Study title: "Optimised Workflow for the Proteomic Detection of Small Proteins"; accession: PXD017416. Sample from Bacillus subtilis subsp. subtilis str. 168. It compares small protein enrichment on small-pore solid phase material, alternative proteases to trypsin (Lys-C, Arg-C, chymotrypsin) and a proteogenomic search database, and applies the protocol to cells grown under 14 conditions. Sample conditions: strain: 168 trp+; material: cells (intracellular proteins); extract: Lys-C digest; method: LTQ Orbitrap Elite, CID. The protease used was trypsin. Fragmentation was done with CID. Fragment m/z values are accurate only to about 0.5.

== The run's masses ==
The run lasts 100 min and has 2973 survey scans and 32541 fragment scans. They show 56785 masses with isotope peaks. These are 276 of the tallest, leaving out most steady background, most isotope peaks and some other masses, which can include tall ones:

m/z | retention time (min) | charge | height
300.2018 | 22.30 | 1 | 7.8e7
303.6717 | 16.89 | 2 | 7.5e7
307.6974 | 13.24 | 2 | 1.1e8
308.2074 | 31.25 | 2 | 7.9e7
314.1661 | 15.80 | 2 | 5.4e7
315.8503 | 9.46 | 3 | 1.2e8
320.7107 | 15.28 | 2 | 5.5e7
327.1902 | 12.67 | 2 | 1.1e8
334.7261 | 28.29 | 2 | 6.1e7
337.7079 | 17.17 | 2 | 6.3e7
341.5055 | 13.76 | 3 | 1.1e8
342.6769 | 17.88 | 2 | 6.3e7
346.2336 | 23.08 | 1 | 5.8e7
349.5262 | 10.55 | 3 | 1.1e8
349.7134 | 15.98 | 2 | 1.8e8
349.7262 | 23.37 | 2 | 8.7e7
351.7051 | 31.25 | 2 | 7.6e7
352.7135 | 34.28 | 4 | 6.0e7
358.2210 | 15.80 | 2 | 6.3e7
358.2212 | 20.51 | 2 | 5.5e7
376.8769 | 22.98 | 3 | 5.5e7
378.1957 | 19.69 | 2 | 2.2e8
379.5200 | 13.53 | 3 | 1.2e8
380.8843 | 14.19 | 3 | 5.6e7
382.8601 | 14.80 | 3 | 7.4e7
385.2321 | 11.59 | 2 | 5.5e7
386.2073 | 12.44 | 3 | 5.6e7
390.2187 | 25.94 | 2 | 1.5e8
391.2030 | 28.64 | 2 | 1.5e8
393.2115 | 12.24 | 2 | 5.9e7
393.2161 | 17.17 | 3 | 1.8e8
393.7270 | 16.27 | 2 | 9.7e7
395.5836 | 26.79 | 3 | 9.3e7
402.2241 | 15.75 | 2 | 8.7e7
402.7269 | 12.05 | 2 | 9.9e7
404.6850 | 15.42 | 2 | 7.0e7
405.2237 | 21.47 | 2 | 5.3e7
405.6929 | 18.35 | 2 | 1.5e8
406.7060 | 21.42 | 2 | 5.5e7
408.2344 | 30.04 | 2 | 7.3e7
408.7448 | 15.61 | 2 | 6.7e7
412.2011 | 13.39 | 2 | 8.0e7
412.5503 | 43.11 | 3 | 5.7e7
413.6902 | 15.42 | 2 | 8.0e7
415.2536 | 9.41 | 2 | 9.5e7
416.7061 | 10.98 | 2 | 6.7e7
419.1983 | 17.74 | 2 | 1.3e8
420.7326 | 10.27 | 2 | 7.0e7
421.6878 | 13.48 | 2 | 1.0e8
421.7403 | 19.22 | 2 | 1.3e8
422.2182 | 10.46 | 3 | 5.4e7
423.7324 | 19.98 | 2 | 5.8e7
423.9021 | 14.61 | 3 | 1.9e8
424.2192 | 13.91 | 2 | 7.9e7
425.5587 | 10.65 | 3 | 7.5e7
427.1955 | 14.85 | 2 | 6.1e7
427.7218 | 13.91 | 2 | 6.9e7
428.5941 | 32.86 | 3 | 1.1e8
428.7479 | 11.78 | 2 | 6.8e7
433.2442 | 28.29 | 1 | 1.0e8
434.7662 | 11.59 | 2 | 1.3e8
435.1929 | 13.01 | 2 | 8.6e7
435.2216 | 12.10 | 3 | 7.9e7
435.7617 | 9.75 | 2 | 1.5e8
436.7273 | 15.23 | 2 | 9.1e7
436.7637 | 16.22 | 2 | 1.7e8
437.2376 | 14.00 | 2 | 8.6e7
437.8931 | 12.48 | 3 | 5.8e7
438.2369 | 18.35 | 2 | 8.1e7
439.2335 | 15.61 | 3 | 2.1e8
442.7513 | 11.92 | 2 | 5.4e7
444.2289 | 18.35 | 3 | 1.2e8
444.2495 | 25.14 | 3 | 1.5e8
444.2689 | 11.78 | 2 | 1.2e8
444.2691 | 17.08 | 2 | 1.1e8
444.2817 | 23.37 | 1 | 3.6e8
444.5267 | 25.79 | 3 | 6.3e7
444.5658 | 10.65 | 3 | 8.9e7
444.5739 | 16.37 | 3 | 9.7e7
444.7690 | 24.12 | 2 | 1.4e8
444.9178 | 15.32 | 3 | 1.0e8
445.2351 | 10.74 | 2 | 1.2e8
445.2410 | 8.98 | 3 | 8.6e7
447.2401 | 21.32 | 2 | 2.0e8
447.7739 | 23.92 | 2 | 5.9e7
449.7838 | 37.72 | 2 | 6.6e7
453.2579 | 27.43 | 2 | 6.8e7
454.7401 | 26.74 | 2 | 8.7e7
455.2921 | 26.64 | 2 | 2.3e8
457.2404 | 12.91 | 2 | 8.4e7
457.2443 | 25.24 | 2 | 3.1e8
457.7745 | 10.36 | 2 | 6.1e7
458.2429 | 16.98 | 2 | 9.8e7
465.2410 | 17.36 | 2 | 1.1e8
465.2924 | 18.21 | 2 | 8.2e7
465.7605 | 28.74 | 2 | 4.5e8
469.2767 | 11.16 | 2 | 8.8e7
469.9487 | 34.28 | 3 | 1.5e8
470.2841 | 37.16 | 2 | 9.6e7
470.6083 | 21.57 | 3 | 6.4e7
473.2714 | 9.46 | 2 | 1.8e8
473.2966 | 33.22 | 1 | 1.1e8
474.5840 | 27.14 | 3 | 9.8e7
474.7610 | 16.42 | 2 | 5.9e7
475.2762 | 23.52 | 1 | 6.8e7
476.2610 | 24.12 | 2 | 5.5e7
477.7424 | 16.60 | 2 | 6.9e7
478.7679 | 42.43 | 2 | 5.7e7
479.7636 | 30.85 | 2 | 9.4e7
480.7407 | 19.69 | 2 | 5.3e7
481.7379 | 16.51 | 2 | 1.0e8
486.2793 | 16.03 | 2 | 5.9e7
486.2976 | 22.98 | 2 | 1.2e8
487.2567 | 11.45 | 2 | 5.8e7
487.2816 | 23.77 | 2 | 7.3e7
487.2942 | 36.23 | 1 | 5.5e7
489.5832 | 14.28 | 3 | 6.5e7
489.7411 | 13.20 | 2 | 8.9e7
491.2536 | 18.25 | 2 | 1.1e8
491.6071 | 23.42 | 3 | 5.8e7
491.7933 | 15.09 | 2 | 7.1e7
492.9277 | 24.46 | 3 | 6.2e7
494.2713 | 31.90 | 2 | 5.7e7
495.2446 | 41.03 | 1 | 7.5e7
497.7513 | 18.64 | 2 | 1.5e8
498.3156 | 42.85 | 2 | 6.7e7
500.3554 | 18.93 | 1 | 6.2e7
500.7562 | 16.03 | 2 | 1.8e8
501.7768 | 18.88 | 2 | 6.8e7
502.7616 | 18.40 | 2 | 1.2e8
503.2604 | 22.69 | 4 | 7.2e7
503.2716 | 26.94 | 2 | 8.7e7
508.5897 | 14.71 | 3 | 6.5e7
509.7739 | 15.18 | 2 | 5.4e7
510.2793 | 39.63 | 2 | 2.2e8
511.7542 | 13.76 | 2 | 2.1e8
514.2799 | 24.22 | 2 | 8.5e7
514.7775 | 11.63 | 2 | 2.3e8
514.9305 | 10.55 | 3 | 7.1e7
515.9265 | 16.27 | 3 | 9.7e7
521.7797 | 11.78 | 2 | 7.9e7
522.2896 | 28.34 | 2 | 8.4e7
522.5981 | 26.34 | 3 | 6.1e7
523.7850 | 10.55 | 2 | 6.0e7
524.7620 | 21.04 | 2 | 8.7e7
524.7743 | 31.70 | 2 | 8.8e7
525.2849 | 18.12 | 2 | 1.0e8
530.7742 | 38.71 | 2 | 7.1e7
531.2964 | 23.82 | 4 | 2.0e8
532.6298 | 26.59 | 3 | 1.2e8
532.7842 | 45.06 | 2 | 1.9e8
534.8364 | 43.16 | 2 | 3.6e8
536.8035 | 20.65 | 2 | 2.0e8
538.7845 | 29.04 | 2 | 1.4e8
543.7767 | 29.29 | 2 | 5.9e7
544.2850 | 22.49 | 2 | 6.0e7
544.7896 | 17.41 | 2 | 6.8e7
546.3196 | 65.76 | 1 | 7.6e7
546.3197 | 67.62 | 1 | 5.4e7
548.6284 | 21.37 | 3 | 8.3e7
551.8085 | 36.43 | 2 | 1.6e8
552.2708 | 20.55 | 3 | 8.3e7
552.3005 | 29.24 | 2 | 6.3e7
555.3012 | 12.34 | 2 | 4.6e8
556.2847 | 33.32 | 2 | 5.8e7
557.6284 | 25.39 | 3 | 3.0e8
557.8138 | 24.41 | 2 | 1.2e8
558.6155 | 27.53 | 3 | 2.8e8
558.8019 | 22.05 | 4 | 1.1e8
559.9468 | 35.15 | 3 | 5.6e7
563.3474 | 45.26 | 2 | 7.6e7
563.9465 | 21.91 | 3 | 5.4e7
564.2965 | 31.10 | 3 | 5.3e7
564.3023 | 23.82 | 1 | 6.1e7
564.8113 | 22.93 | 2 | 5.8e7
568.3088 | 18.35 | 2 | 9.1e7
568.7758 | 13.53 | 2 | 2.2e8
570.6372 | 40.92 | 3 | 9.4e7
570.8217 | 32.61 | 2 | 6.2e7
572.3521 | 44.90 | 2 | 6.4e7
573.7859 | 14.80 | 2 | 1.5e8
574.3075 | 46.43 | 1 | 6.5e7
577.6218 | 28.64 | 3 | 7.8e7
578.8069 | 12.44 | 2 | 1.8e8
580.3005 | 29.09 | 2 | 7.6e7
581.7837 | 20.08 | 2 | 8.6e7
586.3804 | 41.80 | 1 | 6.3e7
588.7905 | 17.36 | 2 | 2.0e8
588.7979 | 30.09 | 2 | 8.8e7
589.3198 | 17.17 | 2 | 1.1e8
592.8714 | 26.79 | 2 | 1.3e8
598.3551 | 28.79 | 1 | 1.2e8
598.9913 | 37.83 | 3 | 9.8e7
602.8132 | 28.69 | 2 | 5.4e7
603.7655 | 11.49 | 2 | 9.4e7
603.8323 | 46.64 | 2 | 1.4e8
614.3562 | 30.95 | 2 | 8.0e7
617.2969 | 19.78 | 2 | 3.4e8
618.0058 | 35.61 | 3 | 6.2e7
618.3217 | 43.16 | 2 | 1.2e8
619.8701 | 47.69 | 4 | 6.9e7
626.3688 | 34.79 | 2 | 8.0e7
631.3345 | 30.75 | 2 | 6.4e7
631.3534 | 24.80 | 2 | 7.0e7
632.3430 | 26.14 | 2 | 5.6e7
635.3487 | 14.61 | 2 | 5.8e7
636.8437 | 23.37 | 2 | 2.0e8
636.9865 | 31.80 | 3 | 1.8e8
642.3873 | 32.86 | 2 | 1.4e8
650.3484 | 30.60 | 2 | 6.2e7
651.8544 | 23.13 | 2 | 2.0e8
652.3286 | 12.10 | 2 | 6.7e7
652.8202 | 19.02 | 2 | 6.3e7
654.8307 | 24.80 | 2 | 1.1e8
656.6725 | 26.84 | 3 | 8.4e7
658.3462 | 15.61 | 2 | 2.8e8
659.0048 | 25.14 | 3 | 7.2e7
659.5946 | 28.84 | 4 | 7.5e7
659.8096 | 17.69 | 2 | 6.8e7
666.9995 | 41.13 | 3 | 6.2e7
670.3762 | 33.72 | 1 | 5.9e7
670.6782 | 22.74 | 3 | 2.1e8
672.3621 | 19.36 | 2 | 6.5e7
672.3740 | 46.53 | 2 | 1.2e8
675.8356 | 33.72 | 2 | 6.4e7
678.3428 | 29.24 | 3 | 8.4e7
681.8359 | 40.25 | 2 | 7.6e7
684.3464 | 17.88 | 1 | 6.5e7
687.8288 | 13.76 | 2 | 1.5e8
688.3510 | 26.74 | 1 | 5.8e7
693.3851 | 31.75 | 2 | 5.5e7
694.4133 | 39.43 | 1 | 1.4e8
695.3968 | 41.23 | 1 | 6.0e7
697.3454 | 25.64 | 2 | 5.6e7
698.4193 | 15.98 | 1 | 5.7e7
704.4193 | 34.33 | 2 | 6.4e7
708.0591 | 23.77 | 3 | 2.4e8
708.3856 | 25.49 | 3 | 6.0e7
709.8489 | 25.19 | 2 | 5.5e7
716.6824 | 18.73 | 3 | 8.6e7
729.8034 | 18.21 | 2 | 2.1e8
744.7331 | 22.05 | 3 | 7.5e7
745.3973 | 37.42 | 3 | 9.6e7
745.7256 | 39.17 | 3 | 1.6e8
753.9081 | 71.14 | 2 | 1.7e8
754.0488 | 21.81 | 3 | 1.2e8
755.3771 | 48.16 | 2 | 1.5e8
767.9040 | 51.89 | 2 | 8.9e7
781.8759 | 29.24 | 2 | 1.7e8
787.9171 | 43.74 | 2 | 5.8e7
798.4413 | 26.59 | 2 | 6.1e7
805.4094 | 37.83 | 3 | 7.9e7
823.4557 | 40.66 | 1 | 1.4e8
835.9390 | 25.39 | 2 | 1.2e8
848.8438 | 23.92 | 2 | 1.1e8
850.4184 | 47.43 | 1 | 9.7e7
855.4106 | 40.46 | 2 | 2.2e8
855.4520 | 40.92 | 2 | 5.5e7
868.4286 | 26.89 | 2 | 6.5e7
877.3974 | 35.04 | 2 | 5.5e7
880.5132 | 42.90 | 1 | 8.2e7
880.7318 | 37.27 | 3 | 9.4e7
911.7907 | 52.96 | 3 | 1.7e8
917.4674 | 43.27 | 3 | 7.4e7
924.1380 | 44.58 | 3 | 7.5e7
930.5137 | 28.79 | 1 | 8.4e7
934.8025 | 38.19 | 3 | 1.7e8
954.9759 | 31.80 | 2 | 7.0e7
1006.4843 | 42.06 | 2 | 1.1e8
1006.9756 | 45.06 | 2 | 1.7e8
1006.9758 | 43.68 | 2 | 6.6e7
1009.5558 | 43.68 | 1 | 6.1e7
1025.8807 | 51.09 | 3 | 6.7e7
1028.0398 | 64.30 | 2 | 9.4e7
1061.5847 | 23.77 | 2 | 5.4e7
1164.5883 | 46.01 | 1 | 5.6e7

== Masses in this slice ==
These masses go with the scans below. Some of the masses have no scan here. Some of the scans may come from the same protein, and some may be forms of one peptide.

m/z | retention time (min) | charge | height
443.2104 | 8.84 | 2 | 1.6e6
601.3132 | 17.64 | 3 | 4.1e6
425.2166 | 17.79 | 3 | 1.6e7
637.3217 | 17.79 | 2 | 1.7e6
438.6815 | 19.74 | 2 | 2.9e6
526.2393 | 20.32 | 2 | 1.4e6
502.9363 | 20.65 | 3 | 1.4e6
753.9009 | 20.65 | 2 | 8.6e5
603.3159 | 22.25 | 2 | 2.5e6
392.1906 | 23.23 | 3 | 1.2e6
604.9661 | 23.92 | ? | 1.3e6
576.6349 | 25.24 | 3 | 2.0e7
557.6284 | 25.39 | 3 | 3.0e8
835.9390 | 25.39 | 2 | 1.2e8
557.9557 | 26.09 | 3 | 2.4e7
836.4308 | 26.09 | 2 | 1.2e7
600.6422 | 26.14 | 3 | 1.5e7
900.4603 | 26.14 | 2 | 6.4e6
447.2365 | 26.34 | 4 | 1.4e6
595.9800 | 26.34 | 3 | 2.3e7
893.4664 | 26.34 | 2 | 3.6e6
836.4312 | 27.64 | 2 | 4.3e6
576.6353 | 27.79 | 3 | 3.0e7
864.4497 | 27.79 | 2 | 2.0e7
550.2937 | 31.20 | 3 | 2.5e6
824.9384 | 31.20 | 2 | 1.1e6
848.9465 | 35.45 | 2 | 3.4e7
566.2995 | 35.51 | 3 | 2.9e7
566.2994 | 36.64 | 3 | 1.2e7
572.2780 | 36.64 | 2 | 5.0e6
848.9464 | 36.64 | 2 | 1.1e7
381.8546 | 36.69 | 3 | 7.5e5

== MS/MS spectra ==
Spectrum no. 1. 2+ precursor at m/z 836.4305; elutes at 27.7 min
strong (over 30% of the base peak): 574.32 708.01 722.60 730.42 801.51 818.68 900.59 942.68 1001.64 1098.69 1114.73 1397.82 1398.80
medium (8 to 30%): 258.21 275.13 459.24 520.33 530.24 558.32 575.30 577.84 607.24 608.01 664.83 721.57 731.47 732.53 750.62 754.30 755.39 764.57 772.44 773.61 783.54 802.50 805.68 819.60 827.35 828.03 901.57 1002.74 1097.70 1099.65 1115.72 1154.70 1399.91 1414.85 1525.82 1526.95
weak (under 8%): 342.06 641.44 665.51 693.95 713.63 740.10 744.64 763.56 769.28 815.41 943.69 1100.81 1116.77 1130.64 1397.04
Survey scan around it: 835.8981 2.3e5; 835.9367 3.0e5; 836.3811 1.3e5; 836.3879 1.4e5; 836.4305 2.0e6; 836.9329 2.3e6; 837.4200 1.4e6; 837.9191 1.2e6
Proposed peptides: {"VEDN(+0.98)VLTVARPSDQK": "confident, 98%"}
Labelled peaks: 258.21 y2-NH3; 275.13 y2; 459.24 b4; 530.24 a5; 558.32 b5; 574.32 y5; 575.30 y5 iso1; 722.60 y13^2+; 730.42 y6; 731.47 y6 iso1; 755.39 b7-NH3; 763.56 b14^2+; 772.44 b7; 783.54 y7-H2O; 801.51 y7; 802.50 y7 iso1; 827.35 p-H2O^2+; 900.59 y8; 901.57 y8 iso1; 942.68 b9; 943.69 b9 iso1; 1001.64 y9; 1002.74 y9 iso1; 1097.70 y10-NH3; 1098.69 b10; 1099.65 b10 iso1; 1114.73 y10; 1115.72 y10 iso1; 1397.82 b13; 1398.80 b13 iso1; 1525.82 b14; 1526.95 b14 iso1

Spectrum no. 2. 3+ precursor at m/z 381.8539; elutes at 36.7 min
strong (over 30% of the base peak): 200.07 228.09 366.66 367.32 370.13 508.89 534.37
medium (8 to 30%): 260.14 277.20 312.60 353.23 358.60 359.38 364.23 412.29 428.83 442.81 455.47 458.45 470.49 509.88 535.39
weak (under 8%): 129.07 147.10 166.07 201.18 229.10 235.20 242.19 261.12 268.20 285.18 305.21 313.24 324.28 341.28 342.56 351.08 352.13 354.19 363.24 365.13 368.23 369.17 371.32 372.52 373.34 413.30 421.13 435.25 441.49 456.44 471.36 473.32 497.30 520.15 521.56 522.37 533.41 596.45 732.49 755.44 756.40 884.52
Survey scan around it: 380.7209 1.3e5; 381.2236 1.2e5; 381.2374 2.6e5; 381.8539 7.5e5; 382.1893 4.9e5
Proposed peptides: {"(+26.02)-TFHPDMEIK": "leaning, 65%"}
Labelled peaks: 147.10 y1; 242.19 y2-H2O; 260.14 y2; 312.60 b5^2+; 366.66 y6^2+; 412.29 b3; 413.30 b3 iso1; 435.25 y7^2+; 442.81 b7^2+; 508.89 y8^2+; 520.15 y4; 732.49 y6; 755.44 b6; 884.52 b7

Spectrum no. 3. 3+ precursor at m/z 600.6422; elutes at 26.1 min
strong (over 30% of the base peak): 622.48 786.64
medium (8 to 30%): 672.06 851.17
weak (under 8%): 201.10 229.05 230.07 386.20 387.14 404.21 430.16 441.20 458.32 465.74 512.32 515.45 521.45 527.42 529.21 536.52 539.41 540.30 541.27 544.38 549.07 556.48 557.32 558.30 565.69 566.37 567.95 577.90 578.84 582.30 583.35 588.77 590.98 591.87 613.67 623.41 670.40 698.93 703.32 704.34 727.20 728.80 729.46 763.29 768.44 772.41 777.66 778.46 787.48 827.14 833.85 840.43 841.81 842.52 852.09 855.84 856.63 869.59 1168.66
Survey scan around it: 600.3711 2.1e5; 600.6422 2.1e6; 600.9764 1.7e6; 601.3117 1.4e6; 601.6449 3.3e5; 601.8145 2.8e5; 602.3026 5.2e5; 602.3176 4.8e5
Proposed peptides: {"VEDNVLTVARPSDQKE": "confident, 99%"}
Labelled peaks: 201.10 a2; 229.05 b2; 404.21 y3; 458.32 b4; 515.45 y9^2+; 557.32 b5; 558.30 b5 iso1; 565.69 y10^2+; 588.77 b11-H2O^2+; 622.48 y11^2+; 672.06 y12^2+; 698.93 b13^2+; 703.32 y6; 704.34 y6 iso1; 728.80 y13^2+; 786.64 y14^2+; 851.17 y15^2+

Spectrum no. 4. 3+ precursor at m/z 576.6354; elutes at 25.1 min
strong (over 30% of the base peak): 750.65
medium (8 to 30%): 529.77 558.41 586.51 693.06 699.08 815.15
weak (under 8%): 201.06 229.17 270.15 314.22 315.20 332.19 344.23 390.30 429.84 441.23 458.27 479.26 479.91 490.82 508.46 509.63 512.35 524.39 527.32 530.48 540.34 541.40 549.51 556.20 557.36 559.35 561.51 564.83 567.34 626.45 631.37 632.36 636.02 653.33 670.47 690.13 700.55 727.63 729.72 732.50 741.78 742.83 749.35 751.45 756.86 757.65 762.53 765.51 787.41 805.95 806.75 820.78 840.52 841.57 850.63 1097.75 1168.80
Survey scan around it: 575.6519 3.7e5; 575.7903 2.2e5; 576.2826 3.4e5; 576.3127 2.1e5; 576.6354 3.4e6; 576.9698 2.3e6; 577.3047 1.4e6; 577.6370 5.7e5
Proposed peptides: unassigned

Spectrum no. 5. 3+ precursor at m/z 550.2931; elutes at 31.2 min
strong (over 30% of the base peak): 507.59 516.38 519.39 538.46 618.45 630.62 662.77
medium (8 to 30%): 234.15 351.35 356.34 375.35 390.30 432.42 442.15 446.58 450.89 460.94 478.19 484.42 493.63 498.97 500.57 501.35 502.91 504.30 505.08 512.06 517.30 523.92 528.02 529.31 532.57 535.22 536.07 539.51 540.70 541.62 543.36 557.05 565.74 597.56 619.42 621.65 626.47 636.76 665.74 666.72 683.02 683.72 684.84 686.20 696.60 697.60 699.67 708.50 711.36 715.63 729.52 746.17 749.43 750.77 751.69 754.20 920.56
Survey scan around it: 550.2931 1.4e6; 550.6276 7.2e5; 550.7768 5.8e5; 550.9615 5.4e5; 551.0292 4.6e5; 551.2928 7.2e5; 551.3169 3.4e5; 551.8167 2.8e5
Proposed peptides: {"GTTRSLLGNMVEGVSK": "confident, 99%"}
Labelled peaks: 234.15 y2; 390.30 y4; 432.42 y8^2+; 450.89 b9^2+; 460.94 y9^2+; 507.59 b10-H2O^2+; 516.38 b10^2+; 519.39 y5; 618.45 y6; 619.42 y6 iso1; 630.62 b12^2+; 708.50 b14^2+; 729.52 b7; 746.17 y14^2+; 749.43 y7; 920.56 y9

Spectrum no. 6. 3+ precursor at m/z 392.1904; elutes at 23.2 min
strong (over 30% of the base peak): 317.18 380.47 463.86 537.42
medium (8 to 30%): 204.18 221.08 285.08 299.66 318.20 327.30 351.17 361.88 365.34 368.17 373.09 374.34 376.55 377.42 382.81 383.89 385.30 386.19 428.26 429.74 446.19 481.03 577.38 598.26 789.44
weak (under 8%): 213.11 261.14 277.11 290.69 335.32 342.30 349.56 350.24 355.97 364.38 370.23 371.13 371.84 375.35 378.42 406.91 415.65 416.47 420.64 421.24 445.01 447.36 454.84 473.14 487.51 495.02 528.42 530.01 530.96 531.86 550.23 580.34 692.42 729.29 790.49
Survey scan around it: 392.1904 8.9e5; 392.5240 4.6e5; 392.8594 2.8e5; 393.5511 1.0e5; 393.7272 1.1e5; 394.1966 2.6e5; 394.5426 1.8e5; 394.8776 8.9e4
Proposed peptides: no reliable match

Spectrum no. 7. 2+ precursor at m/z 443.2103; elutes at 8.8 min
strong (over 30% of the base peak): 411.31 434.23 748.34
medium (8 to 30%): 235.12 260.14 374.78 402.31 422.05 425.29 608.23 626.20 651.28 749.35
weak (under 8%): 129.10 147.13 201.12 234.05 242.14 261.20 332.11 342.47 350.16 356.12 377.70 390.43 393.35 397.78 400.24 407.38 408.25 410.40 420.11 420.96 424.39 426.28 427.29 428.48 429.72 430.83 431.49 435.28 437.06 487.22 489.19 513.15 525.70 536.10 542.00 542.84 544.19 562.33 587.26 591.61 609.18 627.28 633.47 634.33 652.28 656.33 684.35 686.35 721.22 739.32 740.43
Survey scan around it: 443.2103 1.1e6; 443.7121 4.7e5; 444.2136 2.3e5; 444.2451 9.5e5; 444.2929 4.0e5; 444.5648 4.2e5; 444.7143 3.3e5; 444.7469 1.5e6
Proposed peptides: {"HPDM(+15.99)EIK": "confident, 99%"}
Labelled peaks: 129.10 y1-H2O; 147.13 y1; 235.12 b2; 242.14 y2-H2O; 260.14 y2; 332.11 b3-H2O; 350.16 b3; 374.78 y6^2+; 434.23 p-H2O^2+; 608.23 b5-H2O; 609.18 b5-H2O iso1; 626.20 b5; 627.28 b5 iso1; 651.28 y5; 652.28 y5 iso1; 721.22 b6-H2O; 739.32 b6; 740.43 b6 iso1; 748.34 y6; 749.35 y6 iso1

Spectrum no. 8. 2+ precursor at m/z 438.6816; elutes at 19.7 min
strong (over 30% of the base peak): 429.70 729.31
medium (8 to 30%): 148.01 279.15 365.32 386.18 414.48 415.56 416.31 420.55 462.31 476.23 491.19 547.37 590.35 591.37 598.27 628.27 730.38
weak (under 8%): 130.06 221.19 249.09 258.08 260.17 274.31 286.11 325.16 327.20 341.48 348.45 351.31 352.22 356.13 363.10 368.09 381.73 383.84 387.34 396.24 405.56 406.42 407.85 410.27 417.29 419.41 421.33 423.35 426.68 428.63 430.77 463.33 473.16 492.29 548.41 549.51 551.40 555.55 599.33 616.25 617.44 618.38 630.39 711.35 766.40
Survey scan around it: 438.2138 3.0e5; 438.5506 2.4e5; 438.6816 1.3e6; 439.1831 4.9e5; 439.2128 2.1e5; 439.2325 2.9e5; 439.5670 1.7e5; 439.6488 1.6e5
Proposed peptides: {"TFHPDME": "fairly confident, 85%"}
Labelled peaks: 130.06 y1-H2O; 148.01 y1; 221.19 a2; 249.09 b2; 279.15 y2; 365.32 b6^2+; 368.09 b3-H2O; 386.18 b3; 387.34 b3 iso1; 429.70 p-H2O^2+; 473.16 y4-H2O; 491.19 y4; 492.29 y4 iso1; 598.27 b5; 599.33 b5 iso1; 628.27 y5; 711.35 b6-H2O; 729.31 b6; 730.38 b6 iso1

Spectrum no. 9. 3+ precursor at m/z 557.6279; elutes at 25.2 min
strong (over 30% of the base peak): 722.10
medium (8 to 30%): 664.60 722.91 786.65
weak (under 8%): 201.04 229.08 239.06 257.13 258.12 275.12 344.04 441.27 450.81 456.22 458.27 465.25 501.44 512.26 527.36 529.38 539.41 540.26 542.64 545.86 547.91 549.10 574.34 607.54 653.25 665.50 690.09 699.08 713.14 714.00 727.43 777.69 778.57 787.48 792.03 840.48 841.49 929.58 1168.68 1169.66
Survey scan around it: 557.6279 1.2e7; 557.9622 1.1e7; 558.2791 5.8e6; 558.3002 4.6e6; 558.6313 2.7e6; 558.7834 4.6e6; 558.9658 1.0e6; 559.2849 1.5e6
Relative to scan 1, the neutral mass is about 0.98 Da lighter. The peaks in common include that scan's y2, y5 and y13^2+.
Proposed peptides: {"VEDNVLTVARPSDQK": "confident, 99%"}
Labelled peaks: 201.04 a2; 229.08 b2; 258.12 y2-NH3; 275.12 y2; 501.44 y9^2+; 574.34 y5; 607.54 y11^2+; 664.60 y12^2+; 699.08 b13^2+; 722.10 y13^2+; 786.65 y14^2+

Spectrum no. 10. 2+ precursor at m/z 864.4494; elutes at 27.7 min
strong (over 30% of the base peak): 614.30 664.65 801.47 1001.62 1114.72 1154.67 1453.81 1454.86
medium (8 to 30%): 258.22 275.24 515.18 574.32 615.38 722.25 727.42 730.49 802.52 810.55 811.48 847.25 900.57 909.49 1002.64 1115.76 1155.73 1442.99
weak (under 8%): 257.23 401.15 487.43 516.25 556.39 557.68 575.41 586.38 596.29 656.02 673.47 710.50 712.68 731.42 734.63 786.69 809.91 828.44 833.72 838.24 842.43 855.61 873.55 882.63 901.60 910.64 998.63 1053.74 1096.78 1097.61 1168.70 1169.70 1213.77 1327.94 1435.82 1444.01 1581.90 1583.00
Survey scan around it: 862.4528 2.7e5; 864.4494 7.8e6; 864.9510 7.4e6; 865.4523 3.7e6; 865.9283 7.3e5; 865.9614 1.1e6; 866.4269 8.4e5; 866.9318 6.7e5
Relative to scan 9, this peptide measures about 57.02 Da heavier. The peaks in common include that scan's y2, y5, y12^2+, y13^2+ and y14^2+.
Proposed peptides: {"(+57.02)-VEDNVLTVARPSDQK": "fairly confident, 90%"}
Labelled peaks: 257.23 y2-H2O; 258.22 a2 or y2-NH3; 275.24 y2; 401.15 b3; 515.18 b4; 516.25 b4 iso1; 556.39 y5-H2O; 574.32 y5; 575.41 y5 iso1; 586.38 a5; 596.29 b5-H2O; 614.30 b5; 615.38 b5 iso1; 664.65 y12^2+; 710.50 b6-NH3; 722.25 y13^2+; 727.42 b6; 730.49 y6; 731.42 y6 iso1; 786.69 y14^2+; 801.47 y7; 802.52 y7 iso1; 810.55 b7-H2O; 828.44 b7; 855.61 p-H2O^2+; 882.63 y8-H2O; 900.57 y8; 901.60 y8 iso1; 909.49 b8-H2O; 998.63 b9; 1001.62 y9; 1002.64 y9 iso1; 1096.78 y10-H2O; 1114.72 y10; 1115.76 y10 iso1; 1154.67 b10; 1155.73 b10 iso1; 1213.77 y11; 1327.94 y12; 1435.82 b13-H2O; 1442.99 y13; 1444.01 y13 iso1; 1453.81 b13; 1454.86 b13 iso1; 1581.90 b14; 1583.00 b14 iso1

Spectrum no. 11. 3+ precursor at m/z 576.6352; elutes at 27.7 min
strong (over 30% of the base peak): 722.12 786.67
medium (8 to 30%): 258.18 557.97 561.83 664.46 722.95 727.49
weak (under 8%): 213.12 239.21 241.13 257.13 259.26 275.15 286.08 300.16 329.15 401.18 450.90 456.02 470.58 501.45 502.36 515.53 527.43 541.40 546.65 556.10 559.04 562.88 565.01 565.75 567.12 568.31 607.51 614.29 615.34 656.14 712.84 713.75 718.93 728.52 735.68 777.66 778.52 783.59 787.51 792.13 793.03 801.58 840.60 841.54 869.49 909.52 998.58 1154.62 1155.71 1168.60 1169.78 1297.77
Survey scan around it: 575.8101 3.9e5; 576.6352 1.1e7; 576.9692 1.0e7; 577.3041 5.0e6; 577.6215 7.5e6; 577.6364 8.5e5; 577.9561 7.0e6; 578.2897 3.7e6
Same neutral mass as scan 10, in a different charge state and at about the same time. The peaks in common include scan 10's b5, y2, y12^2+, y13^2+ and y14^2+.
Proposed peptides: {"(+57.02)-VEDNVLTVARPSDQK": "fairly confident, 85%"}
Labelled peaks: 257.13 y2-H2O; 258.18 a2 or y2-NH3; 275.15 y2; 286.08 b2; 450.90 y8^2+; 501.45 y9^2+; 557.97 y10^2+; 607.51 y11^2+; 614.29 b5; 615.34 b5 iso1; 664.46 y12^2+; 722.12 y13^2+; 727.49 b13^2+ or b6; 786.67 y14^2+; 909.52 b8-H2O

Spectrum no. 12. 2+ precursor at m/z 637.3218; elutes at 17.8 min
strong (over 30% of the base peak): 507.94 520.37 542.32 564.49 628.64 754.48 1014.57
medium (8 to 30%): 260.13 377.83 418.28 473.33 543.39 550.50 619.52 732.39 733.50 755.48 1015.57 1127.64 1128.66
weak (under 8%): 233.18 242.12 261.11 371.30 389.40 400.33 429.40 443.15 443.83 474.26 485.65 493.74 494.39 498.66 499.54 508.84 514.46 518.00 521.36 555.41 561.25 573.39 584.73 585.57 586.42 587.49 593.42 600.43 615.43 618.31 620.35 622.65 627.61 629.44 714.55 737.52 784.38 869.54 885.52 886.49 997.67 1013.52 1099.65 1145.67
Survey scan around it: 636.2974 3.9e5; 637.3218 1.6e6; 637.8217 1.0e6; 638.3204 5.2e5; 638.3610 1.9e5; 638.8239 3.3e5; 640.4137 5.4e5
Relative to scan 7, this peptide measures about 388.22 Da heavier. Shared peaks include scan 7's y2. Shifted by that mass: scan 7's b5 to 1014.57 (b8 here), b6 to 1127.64 (b9 here).
Proposed peptides: {"RTFHPDMEIK": "confident, 99%"}
Labelled peaks: 260.13 y2; 371.30 y3-H2O; 377.83 b6^2+; 389.40 y3; 507.94 b8^2+; 514.46 a4; 520.37 y4; 521.36 y4 iso1; 542.32 b4; 543.39 b4 iso1; 550.50 y9-H2O^2+; 564.49 b9^2+; 618.31 y5-NH3; 628.64 p-H2O^2+; 732.39 y6; 733.50 y6 iso1; 754.48 b6; 755.48 b6 iso1; 869.54 y7; 885.52 b7; 886.49 b7 iso1; 1014.57 b8; 1015.57 b8 iso1; 1127.64 b9; 1128.66 b9 iso1

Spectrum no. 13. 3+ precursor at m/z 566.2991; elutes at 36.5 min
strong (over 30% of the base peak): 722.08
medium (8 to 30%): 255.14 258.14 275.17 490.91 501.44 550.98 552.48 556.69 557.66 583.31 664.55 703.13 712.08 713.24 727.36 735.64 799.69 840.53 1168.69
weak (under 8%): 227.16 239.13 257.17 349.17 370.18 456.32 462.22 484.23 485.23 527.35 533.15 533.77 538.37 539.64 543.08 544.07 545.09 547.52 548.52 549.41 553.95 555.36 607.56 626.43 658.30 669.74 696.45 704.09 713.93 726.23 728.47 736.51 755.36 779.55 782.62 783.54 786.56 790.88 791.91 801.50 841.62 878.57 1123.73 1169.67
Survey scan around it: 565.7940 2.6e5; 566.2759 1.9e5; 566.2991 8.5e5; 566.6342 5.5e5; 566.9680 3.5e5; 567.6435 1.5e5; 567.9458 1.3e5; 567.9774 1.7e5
Compared with scan 9, the neutral mass is about 26.01 Da heavier. Shared peaks include scan 9's y2, y9^2+, y11^2+, y12^2+, y13^2+ and y14^2+. Moved by the same mass, divided by the ion's charge: scan 9's b2 to 255.14, b13^2+ to 712.08.
Proposed peptides: {"(+26.02)-VEDNVLTVARPSDQK": "fairly confident, 85%"}
Labelled peaks: 227.16 a2; 255.14 b2; 257.17 y2-H2O; 258.14 y2-NH3; 275.17 y2; 370.18 b3; 501.44 y9^2+; 557.66 y10^2+; 583.31 b5; 607.56 y11^2+; 664.55 y12^2+; 696.45 b6; 703.13 b13-H2O^2+; 712.08 b13^2+; 722.08 y13^2+; 786.56 y14^2+; 801.50 y7; 1123.73 b10

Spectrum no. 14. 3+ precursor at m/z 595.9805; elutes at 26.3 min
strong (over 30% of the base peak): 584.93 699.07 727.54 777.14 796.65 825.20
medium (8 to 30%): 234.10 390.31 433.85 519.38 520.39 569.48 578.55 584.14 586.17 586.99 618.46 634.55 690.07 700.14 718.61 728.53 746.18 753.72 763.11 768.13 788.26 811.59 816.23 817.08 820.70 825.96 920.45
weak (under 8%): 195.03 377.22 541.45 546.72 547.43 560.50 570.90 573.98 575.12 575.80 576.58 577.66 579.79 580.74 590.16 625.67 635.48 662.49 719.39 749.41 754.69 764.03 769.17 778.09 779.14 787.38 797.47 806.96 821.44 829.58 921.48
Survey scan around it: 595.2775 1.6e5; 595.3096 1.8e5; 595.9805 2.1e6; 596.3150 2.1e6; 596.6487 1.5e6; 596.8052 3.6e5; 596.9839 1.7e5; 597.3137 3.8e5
Against scan 5, the neutral mass is about 137.06 Da heavier. Recurring here: scan 5's y2, y4, y6, y7, y9 and y14^2+. Moved by the same mass, divided by the ion's charge: that scan's b10^2+ to 584.93 (b11^2+ here), b12^2+ to 699.07 (b13^2+ here), b14^2+ to 777.14 (b15^2+ here).
Proposed peptides: {"HGTTRSLLGNMVEGVSK": "confident, 99%"}
Labelled peaks: 195.03 b2; 234.10 y2; 377.22 b7^2+; 390.31 y4; 433.85 b8^2+; 519.38 y5 or b10^2+; 573.98 y11^2+; 584.93 b11^2+; 618.46 y6; 634.55 b12^2+; 690.07 b13-H2O^2+; 699.07 b13^2+; 727.54 b14^2+; 746.18 y14^2+; 749.41 y7; 768.13 b15-H2O^2+; 777.14 b15^2+; 796.65 y15^2+; 811.59 b16-H2O^2+; 820.70 b16^2+; 825.20 y16^2+; 920.45 y9; 921.48 y9 iso1

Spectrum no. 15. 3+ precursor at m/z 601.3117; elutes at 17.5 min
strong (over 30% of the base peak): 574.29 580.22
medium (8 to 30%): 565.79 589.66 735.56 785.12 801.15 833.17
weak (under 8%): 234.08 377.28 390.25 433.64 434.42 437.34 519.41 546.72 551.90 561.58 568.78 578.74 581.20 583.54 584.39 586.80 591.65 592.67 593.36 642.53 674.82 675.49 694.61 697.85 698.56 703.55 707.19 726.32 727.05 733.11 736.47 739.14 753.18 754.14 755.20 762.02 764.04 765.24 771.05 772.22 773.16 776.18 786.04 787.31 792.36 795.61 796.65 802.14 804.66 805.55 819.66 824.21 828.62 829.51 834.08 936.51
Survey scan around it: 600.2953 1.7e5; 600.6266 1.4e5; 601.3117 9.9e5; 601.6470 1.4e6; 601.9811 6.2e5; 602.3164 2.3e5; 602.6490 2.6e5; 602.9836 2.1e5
Compared with scan 14, the neutral mass is about 15.99 Da heavier. Recurring here: scan 14's y2 and y4. Moved by the same mass, divided by the ion's charge: that scan's b12^2+ to 642.53, b14^2+ to 735.56, b15^2+ to 785.12, b16^2+ to 828.62, y9 to 936.51.
Proposed peptides: {"HGTTRSLLGNM(+15.99)VEGVSK": "confident, 99%"}
Labelled peaks: 234.08 y2; 390.25 y4; 642.53 b12^2+; 703.55 y13^2+; 735.56 b14^2+; 785.12 b15^2+; 804.66 y15^2+; 828.62 b16^2+; 833.17 y16^2+; 936.51 y9

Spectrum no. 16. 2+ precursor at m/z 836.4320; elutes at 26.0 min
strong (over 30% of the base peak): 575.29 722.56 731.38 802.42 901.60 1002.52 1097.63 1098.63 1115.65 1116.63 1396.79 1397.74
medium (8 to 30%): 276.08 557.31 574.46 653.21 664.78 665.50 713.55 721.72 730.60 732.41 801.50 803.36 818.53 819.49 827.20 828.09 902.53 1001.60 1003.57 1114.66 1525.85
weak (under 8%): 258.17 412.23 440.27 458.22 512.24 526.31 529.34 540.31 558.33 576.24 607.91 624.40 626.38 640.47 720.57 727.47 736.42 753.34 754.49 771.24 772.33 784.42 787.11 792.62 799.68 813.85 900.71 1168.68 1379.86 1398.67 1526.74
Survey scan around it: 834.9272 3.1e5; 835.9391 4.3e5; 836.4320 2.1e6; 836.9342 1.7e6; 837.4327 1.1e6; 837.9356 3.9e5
Compared with scan 9, the neutral mass is about 0.99 Da heavier. Recurring here: that scan's y11^2+, y12^2+, y13^2+ and y14^2+.
Proposed peptides: {"VEDNVLTVARPSDQ(+0.98)K": "confident, 98%"}
Labelled peaks: 258.17 y2-H2O; 276.08 y2; 440.27 b4-H2O; 458.22 b4; 529.34 a5; 540.31 b5-NH3; 557.31 b5; 575.29 y5; 576.24 y5 iso1; 607.91 y11^2+; 653.21 b6-NH3; 664.78 y12^2+; 713.55 y13-H2O^2+; 722.56 y13^2+; 731.38 y6; 732.41 y6 iso1; 753.34 b7-H2O; 754.49 b7-NH3; 784.42 y7-H2O; 787.11 y14^2+; 802.42 y7; 803.36 y7 iso1; 901.60 y8; 902.53 y8 iso1; 1002.52 y9; 1003.57 y9 iso1; 1097.63 b10; 1098.63 b10 iso1; 1115.65 y10; 1116.63 y10 iso1; 1379.86 b13-NH3; 1396.79 b13; 1397.74 b13 iso1; 1525.85 b14; 1526.74 b14 iso1

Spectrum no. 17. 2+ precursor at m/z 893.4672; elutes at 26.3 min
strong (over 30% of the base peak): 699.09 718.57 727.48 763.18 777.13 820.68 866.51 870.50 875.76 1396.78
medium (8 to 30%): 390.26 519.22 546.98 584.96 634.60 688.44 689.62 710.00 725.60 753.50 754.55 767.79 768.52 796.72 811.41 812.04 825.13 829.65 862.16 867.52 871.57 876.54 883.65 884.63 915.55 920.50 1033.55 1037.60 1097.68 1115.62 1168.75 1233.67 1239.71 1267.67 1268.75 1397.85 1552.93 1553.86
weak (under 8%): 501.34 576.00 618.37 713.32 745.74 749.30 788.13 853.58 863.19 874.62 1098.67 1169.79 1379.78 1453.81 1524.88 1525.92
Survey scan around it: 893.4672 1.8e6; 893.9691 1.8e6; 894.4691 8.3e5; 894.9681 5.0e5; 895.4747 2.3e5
The same neutral mass as scan 14, at another charge and at about the same time. Recurring here: scan 14's b15^2+, b16^2+, y4, y6, y7, y9, y15^2+ and y16^2+.
Proposed peptides: {"HGTTRSLLGNMVEGVSK": "confident, 99%"}
Labelled peaks: 390.26 y4; 501.34 y5-H2O; 519.22 y5; 584.96 b11^2+; 618.37 y6; 634.60 b12^2+; 699.09 b13^2+; 727.48 b14^2+; 749.30 y7; 753.50 b7; 777.13 b15^2+; 796.72 y15^2+; 820.68 b16^2+; 825.13 y16^2+; 866.51 b8; 867.52 b8 iso1; 884.63 p-H2O^2+; 920.50 y9; 1033.55 y10; 1037.60 b10; 1168.75 b11; 1169.79 b11 iso1; 1233.67 y12; 1239.71 a12; 1267.67 b12; 1268.75 b12 iso1; 1379.78 b13-NH3; 1396.78 b13; 1397.85 b13 iso1; 1453.81 b14; 1524.88 a15; 1552.93 b15; 1553.86 b15 iso1

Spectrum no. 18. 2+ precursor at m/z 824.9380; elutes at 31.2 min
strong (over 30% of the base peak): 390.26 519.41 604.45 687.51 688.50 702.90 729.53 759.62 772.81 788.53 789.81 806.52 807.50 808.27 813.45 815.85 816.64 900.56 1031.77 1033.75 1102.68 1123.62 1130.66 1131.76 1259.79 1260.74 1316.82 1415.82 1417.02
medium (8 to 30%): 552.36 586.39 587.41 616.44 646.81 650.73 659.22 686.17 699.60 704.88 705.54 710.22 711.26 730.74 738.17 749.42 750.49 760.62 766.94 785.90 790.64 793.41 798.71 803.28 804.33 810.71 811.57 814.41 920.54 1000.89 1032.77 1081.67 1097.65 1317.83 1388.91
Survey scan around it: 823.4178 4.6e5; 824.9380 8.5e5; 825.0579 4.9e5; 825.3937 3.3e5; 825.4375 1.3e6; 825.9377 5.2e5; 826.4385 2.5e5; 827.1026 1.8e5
The same neutral mass as scan 5, at another charge and at about the same time. Recurring here: scan 5's b7, y4, y5, y7 and y9.
Proposed peptides: {"GTTRSLLGNMVEGVSK": "confident, 99%"}
Labelled peaks: 390.26 y4; 519.41 y5; 616.44 b6; 729.53 b7; 749.42 y7; 815.85 p-H2O^2+; 900.56 b9; 920.54 y9; 1031.77 b10; 1032.77 b10 iso1; 1033.75 y10; 1130.66 b11; 1131.76 b11 iso1; 1259.79 b12; 1260.74 b12 iso1; 1316.82 b13; 1317.83 b13 iso1; 1415.82 b14

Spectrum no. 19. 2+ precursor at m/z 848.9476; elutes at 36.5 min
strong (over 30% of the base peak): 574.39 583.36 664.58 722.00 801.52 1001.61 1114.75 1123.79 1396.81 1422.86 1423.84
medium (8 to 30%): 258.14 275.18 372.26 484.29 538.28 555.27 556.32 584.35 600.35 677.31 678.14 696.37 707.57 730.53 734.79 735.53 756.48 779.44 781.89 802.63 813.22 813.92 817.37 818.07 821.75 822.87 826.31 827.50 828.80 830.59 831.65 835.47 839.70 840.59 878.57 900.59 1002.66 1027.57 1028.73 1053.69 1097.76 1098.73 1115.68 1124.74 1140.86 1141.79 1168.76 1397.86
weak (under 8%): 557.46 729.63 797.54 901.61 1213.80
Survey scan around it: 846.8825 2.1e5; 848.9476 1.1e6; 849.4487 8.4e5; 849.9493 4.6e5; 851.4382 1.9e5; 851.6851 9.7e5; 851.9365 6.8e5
Same neutral mass as scan 13, at another charge and at about the same time. Shared peaks include that scan's b5, b6, b10, y2, y7, y12^2+ and y13^2+.
Proposed peptides: {"(+26.02)-VEDNVLTVARPSDQK": "fairly confident, 90%"}
Labelled peaks: 275.18 y2; 372.26 y3-H2O; 484.29 b4; 574.39 y5; 583.36 b5; 584.35 b5 iso1; 664.58 y12^2+; 696.37 b6; 722.00 y13^2+; 730.53 y6; 779.44 b7-H2O; 797.54 b7; 801.52 y7; 802.63 y7 iso1; 878.57 b8-H2O; 900.59 y8; 901.61 y8 iso1; 1001.61 y9; 1002.66 y9 iso1; 1114.75 y10; 1115.68 y10 iso1; 1123.79 b10; 1124.74 b10 iso1; 1213.80 y11; 1422.86 b13; 1423.84 b13 iso1

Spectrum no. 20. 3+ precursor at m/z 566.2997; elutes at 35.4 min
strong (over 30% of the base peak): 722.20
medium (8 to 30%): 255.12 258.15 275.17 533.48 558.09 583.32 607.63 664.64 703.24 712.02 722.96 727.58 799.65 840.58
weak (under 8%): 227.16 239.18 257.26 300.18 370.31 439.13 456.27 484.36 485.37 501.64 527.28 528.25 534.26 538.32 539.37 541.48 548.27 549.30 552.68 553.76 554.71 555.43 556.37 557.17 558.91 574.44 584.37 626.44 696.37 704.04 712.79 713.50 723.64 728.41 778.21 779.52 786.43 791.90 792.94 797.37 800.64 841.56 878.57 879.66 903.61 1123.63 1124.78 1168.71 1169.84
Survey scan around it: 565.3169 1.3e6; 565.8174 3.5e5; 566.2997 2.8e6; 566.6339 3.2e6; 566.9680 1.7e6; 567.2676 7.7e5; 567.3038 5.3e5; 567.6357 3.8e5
Same precursor as scan 13. The peaks in common include that scan's b6, b10, b13^2+, y2, y10^2+, y11^2+, y12^2+ and y13^2+.
Proposed peptides: {"(+26.02)-VEDNVLTVARPSDQK": "fairly confident, 85%"}
Labelled peaks: 227.16 a2; 239.18 y4^2+; 255.12 b2; 257.26 y2-H2O; 258.15 y2-NH3; 275.17 y2; 370.31 b3; 456.27 a4; 556.37 y5-H2O; 558.09 y10^2+; 583.32 b5; 584.37 b5 iso1; 607.63 y11^2+; 664.64 y12^2+; 696.37 b6; 703.24 b13-H2O^2+ or b13-NH3^2+; 712.02 b13^2+; 722.20 y13^2+; 797.37 b7; 878.57 b8-H2O; 879.66 b8-H2O iso1; 1123.63 b10; 1124.78 b10 iso1

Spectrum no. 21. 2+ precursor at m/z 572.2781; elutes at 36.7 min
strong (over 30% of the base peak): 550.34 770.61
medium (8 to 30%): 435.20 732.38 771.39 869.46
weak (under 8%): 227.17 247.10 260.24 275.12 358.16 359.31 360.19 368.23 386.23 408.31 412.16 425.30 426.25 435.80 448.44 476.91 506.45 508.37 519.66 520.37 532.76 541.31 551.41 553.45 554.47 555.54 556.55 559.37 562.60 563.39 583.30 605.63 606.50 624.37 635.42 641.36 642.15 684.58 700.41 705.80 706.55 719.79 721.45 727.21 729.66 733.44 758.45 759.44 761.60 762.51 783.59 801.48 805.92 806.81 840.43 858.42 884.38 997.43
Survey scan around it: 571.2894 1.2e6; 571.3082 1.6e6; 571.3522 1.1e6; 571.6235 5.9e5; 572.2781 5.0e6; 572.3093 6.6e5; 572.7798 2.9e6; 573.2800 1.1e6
Compared with scan 12, the neutral mass is about 130.09 Da lighter. The peaks in common include scan 12's y2, y4, y6 and y7. Shifted by that mass: scan 12's b4 to 412.16 (b3 here), b6 to 624.37 (b5 here), b8 to 884.38 (b7 here), b9 to 997.43 (b8 here).
Proposed peptides: {"(+26.02)-TFHPDMEIK": "leaning, 80%"}
Labelled peaks: 247.10 a2; 260.24 y2; 412.16 b3; 435.20 y7^2+; 520.37 y4; 624.37 b5; 732.38 y6; 733.44 y6 iso1; 869.46 y7; 884.38 b7; 997.43 b8

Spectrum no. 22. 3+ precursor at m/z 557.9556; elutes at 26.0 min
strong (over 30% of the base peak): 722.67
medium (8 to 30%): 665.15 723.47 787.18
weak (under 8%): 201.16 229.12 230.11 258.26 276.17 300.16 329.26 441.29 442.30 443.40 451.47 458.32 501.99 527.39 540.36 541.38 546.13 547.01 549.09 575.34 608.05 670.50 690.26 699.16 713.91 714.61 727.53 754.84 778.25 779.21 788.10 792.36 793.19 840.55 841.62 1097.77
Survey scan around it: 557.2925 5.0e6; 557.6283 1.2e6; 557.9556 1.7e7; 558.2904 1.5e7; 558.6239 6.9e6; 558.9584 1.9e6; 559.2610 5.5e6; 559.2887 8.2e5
The same neutral mass as scan 16, at another charge and at about the same time. The peaks in common include that scan's y2, y11^2+, y12^2+, y13^2+ and y14^2+.
Proposed peptides: {"VEDNVLTVARPSDQ(+0.98)K": "confident, 98%"}
Labelled peaks: 201.16 a2; 229.12 b2; 258.26 y2-H2O; 276.17 y2; 442.30 y8-H2O^2+; 501.99 y9^2+; 608.05 y11^2+; 665.15 y12^2+; 699.16 b13^2+; 722.67 y13^2+; 787.18 y14^2+

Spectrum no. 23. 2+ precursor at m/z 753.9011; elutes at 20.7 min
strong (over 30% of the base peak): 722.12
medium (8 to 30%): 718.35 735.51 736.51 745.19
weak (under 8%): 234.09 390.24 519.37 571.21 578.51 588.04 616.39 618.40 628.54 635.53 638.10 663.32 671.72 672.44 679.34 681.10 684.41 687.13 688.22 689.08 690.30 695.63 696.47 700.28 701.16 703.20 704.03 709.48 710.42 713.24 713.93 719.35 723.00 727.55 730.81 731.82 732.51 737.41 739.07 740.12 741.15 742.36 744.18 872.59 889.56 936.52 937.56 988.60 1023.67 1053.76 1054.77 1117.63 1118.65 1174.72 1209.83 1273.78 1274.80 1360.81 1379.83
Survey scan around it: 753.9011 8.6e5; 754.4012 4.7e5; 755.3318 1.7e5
Compared with scan 18, this peptide measures about 142.07 Da lighter. Recurring here: scan 18's y4. Moved by the same mass: scan 18's b11 to 988.60 (b9 here), b12 to 1117.63 (b10 here), b14 to 1273.78 (b12 here).
Proposed peptides: {"TRSLLGNM(+15.99)VEGVSK": "confident, 99%"}
Labelled peaks: 390.24 y4; 571.21 b5; 742.36 b7; 745.19 p-H2O^2+; 936.52 y9; 937.56 y9 iso1; 988.60 b9; 1117.63 b10; 1118.65 b10 iso1; 1273.78 b12; 1274.80 b12 iso1; 1360.81 b13

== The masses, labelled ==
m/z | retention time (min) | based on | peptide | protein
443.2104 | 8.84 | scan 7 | HPDM(+15.99)EIK | rplF
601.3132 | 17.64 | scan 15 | HGTTRSLLGNM(+15.99)VEGVSK | rplF
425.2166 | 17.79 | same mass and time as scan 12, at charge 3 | RTFHPDMEIK | rplF
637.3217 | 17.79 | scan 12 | RTFHPDMEIK | rplF
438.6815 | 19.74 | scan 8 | TFHPDME | rplF
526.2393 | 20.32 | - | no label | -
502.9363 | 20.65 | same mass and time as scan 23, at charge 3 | TRSLLGNM(+15.99)VEGVSK | rplF
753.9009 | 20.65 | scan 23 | TRSLLGNM(+15.99)VEGVSK | rplF
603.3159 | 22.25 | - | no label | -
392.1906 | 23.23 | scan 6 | no label | -
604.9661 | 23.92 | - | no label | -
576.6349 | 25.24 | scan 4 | no label | -
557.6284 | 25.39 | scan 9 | VEDNVLTVARPSDQK | rplF
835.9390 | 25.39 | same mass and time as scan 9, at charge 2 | VEDNVLTVARPSDQK | rplF
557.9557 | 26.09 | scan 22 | VEDNVLTVARPSDQ(+0.98)K | rplF
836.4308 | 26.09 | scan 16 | VEDNVLTVARPSDQ(+0.98)K | rplF
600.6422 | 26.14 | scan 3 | VEDNVLTVARPSDQKE | rplF
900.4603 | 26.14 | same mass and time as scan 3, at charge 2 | VEDNVLTVARPSDQKE | rplF
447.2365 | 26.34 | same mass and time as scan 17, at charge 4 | HGTTRSLLGNMVEGVSK | rplF
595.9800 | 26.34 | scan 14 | HGTTRSLLGNMVEGVSK | rplF
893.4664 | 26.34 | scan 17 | HGTTRSLLGNMVEGVSK | rplF
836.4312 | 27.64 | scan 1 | VEDN(+0.98)VLTVARPSDQK | rplF
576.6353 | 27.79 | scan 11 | (+57.02)-VEDNVLTVARPSDQK | rplF
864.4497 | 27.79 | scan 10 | (+57.02)-VEDNVLTVARPSDQK | rplF
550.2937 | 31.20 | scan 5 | GTTRSLLGNMVEGVSK | rplF
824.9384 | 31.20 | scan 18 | GTTRSLLGNMVEGVSK | rplF
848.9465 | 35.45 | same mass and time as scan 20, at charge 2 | (+26.02)-VEDNVLTVARPSDQK | rplF
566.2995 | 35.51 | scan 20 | (+26.02)-VEDNVLTVARPSDQK | rplF
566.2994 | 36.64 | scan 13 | (+26.02)-VEDNVLTVARPSDQK | rplF
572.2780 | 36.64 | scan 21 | (+26.02)-TFHPDMEIK (uncertain) | rplF, if the peptide is right
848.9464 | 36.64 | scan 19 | (+26.02)-VEDNVLTVARPSDQK | rplF
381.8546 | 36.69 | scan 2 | (+26.02)-TFHPDMEIK (uncertain) | rplF, if the peptide is right

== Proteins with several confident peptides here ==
- Scans 1, 3, 5, 7, 8, 9, 10, 11, 12, 13, 14, 15, 16, 17, 18, 19, 20, 22 and 23: 8 peptides of Large ribosomal subunit protein uL6 (rplF, P46898). These scans cover residues 36-61 and 66-82 of its 179 residues. Scans 2 and 21 may belong here too.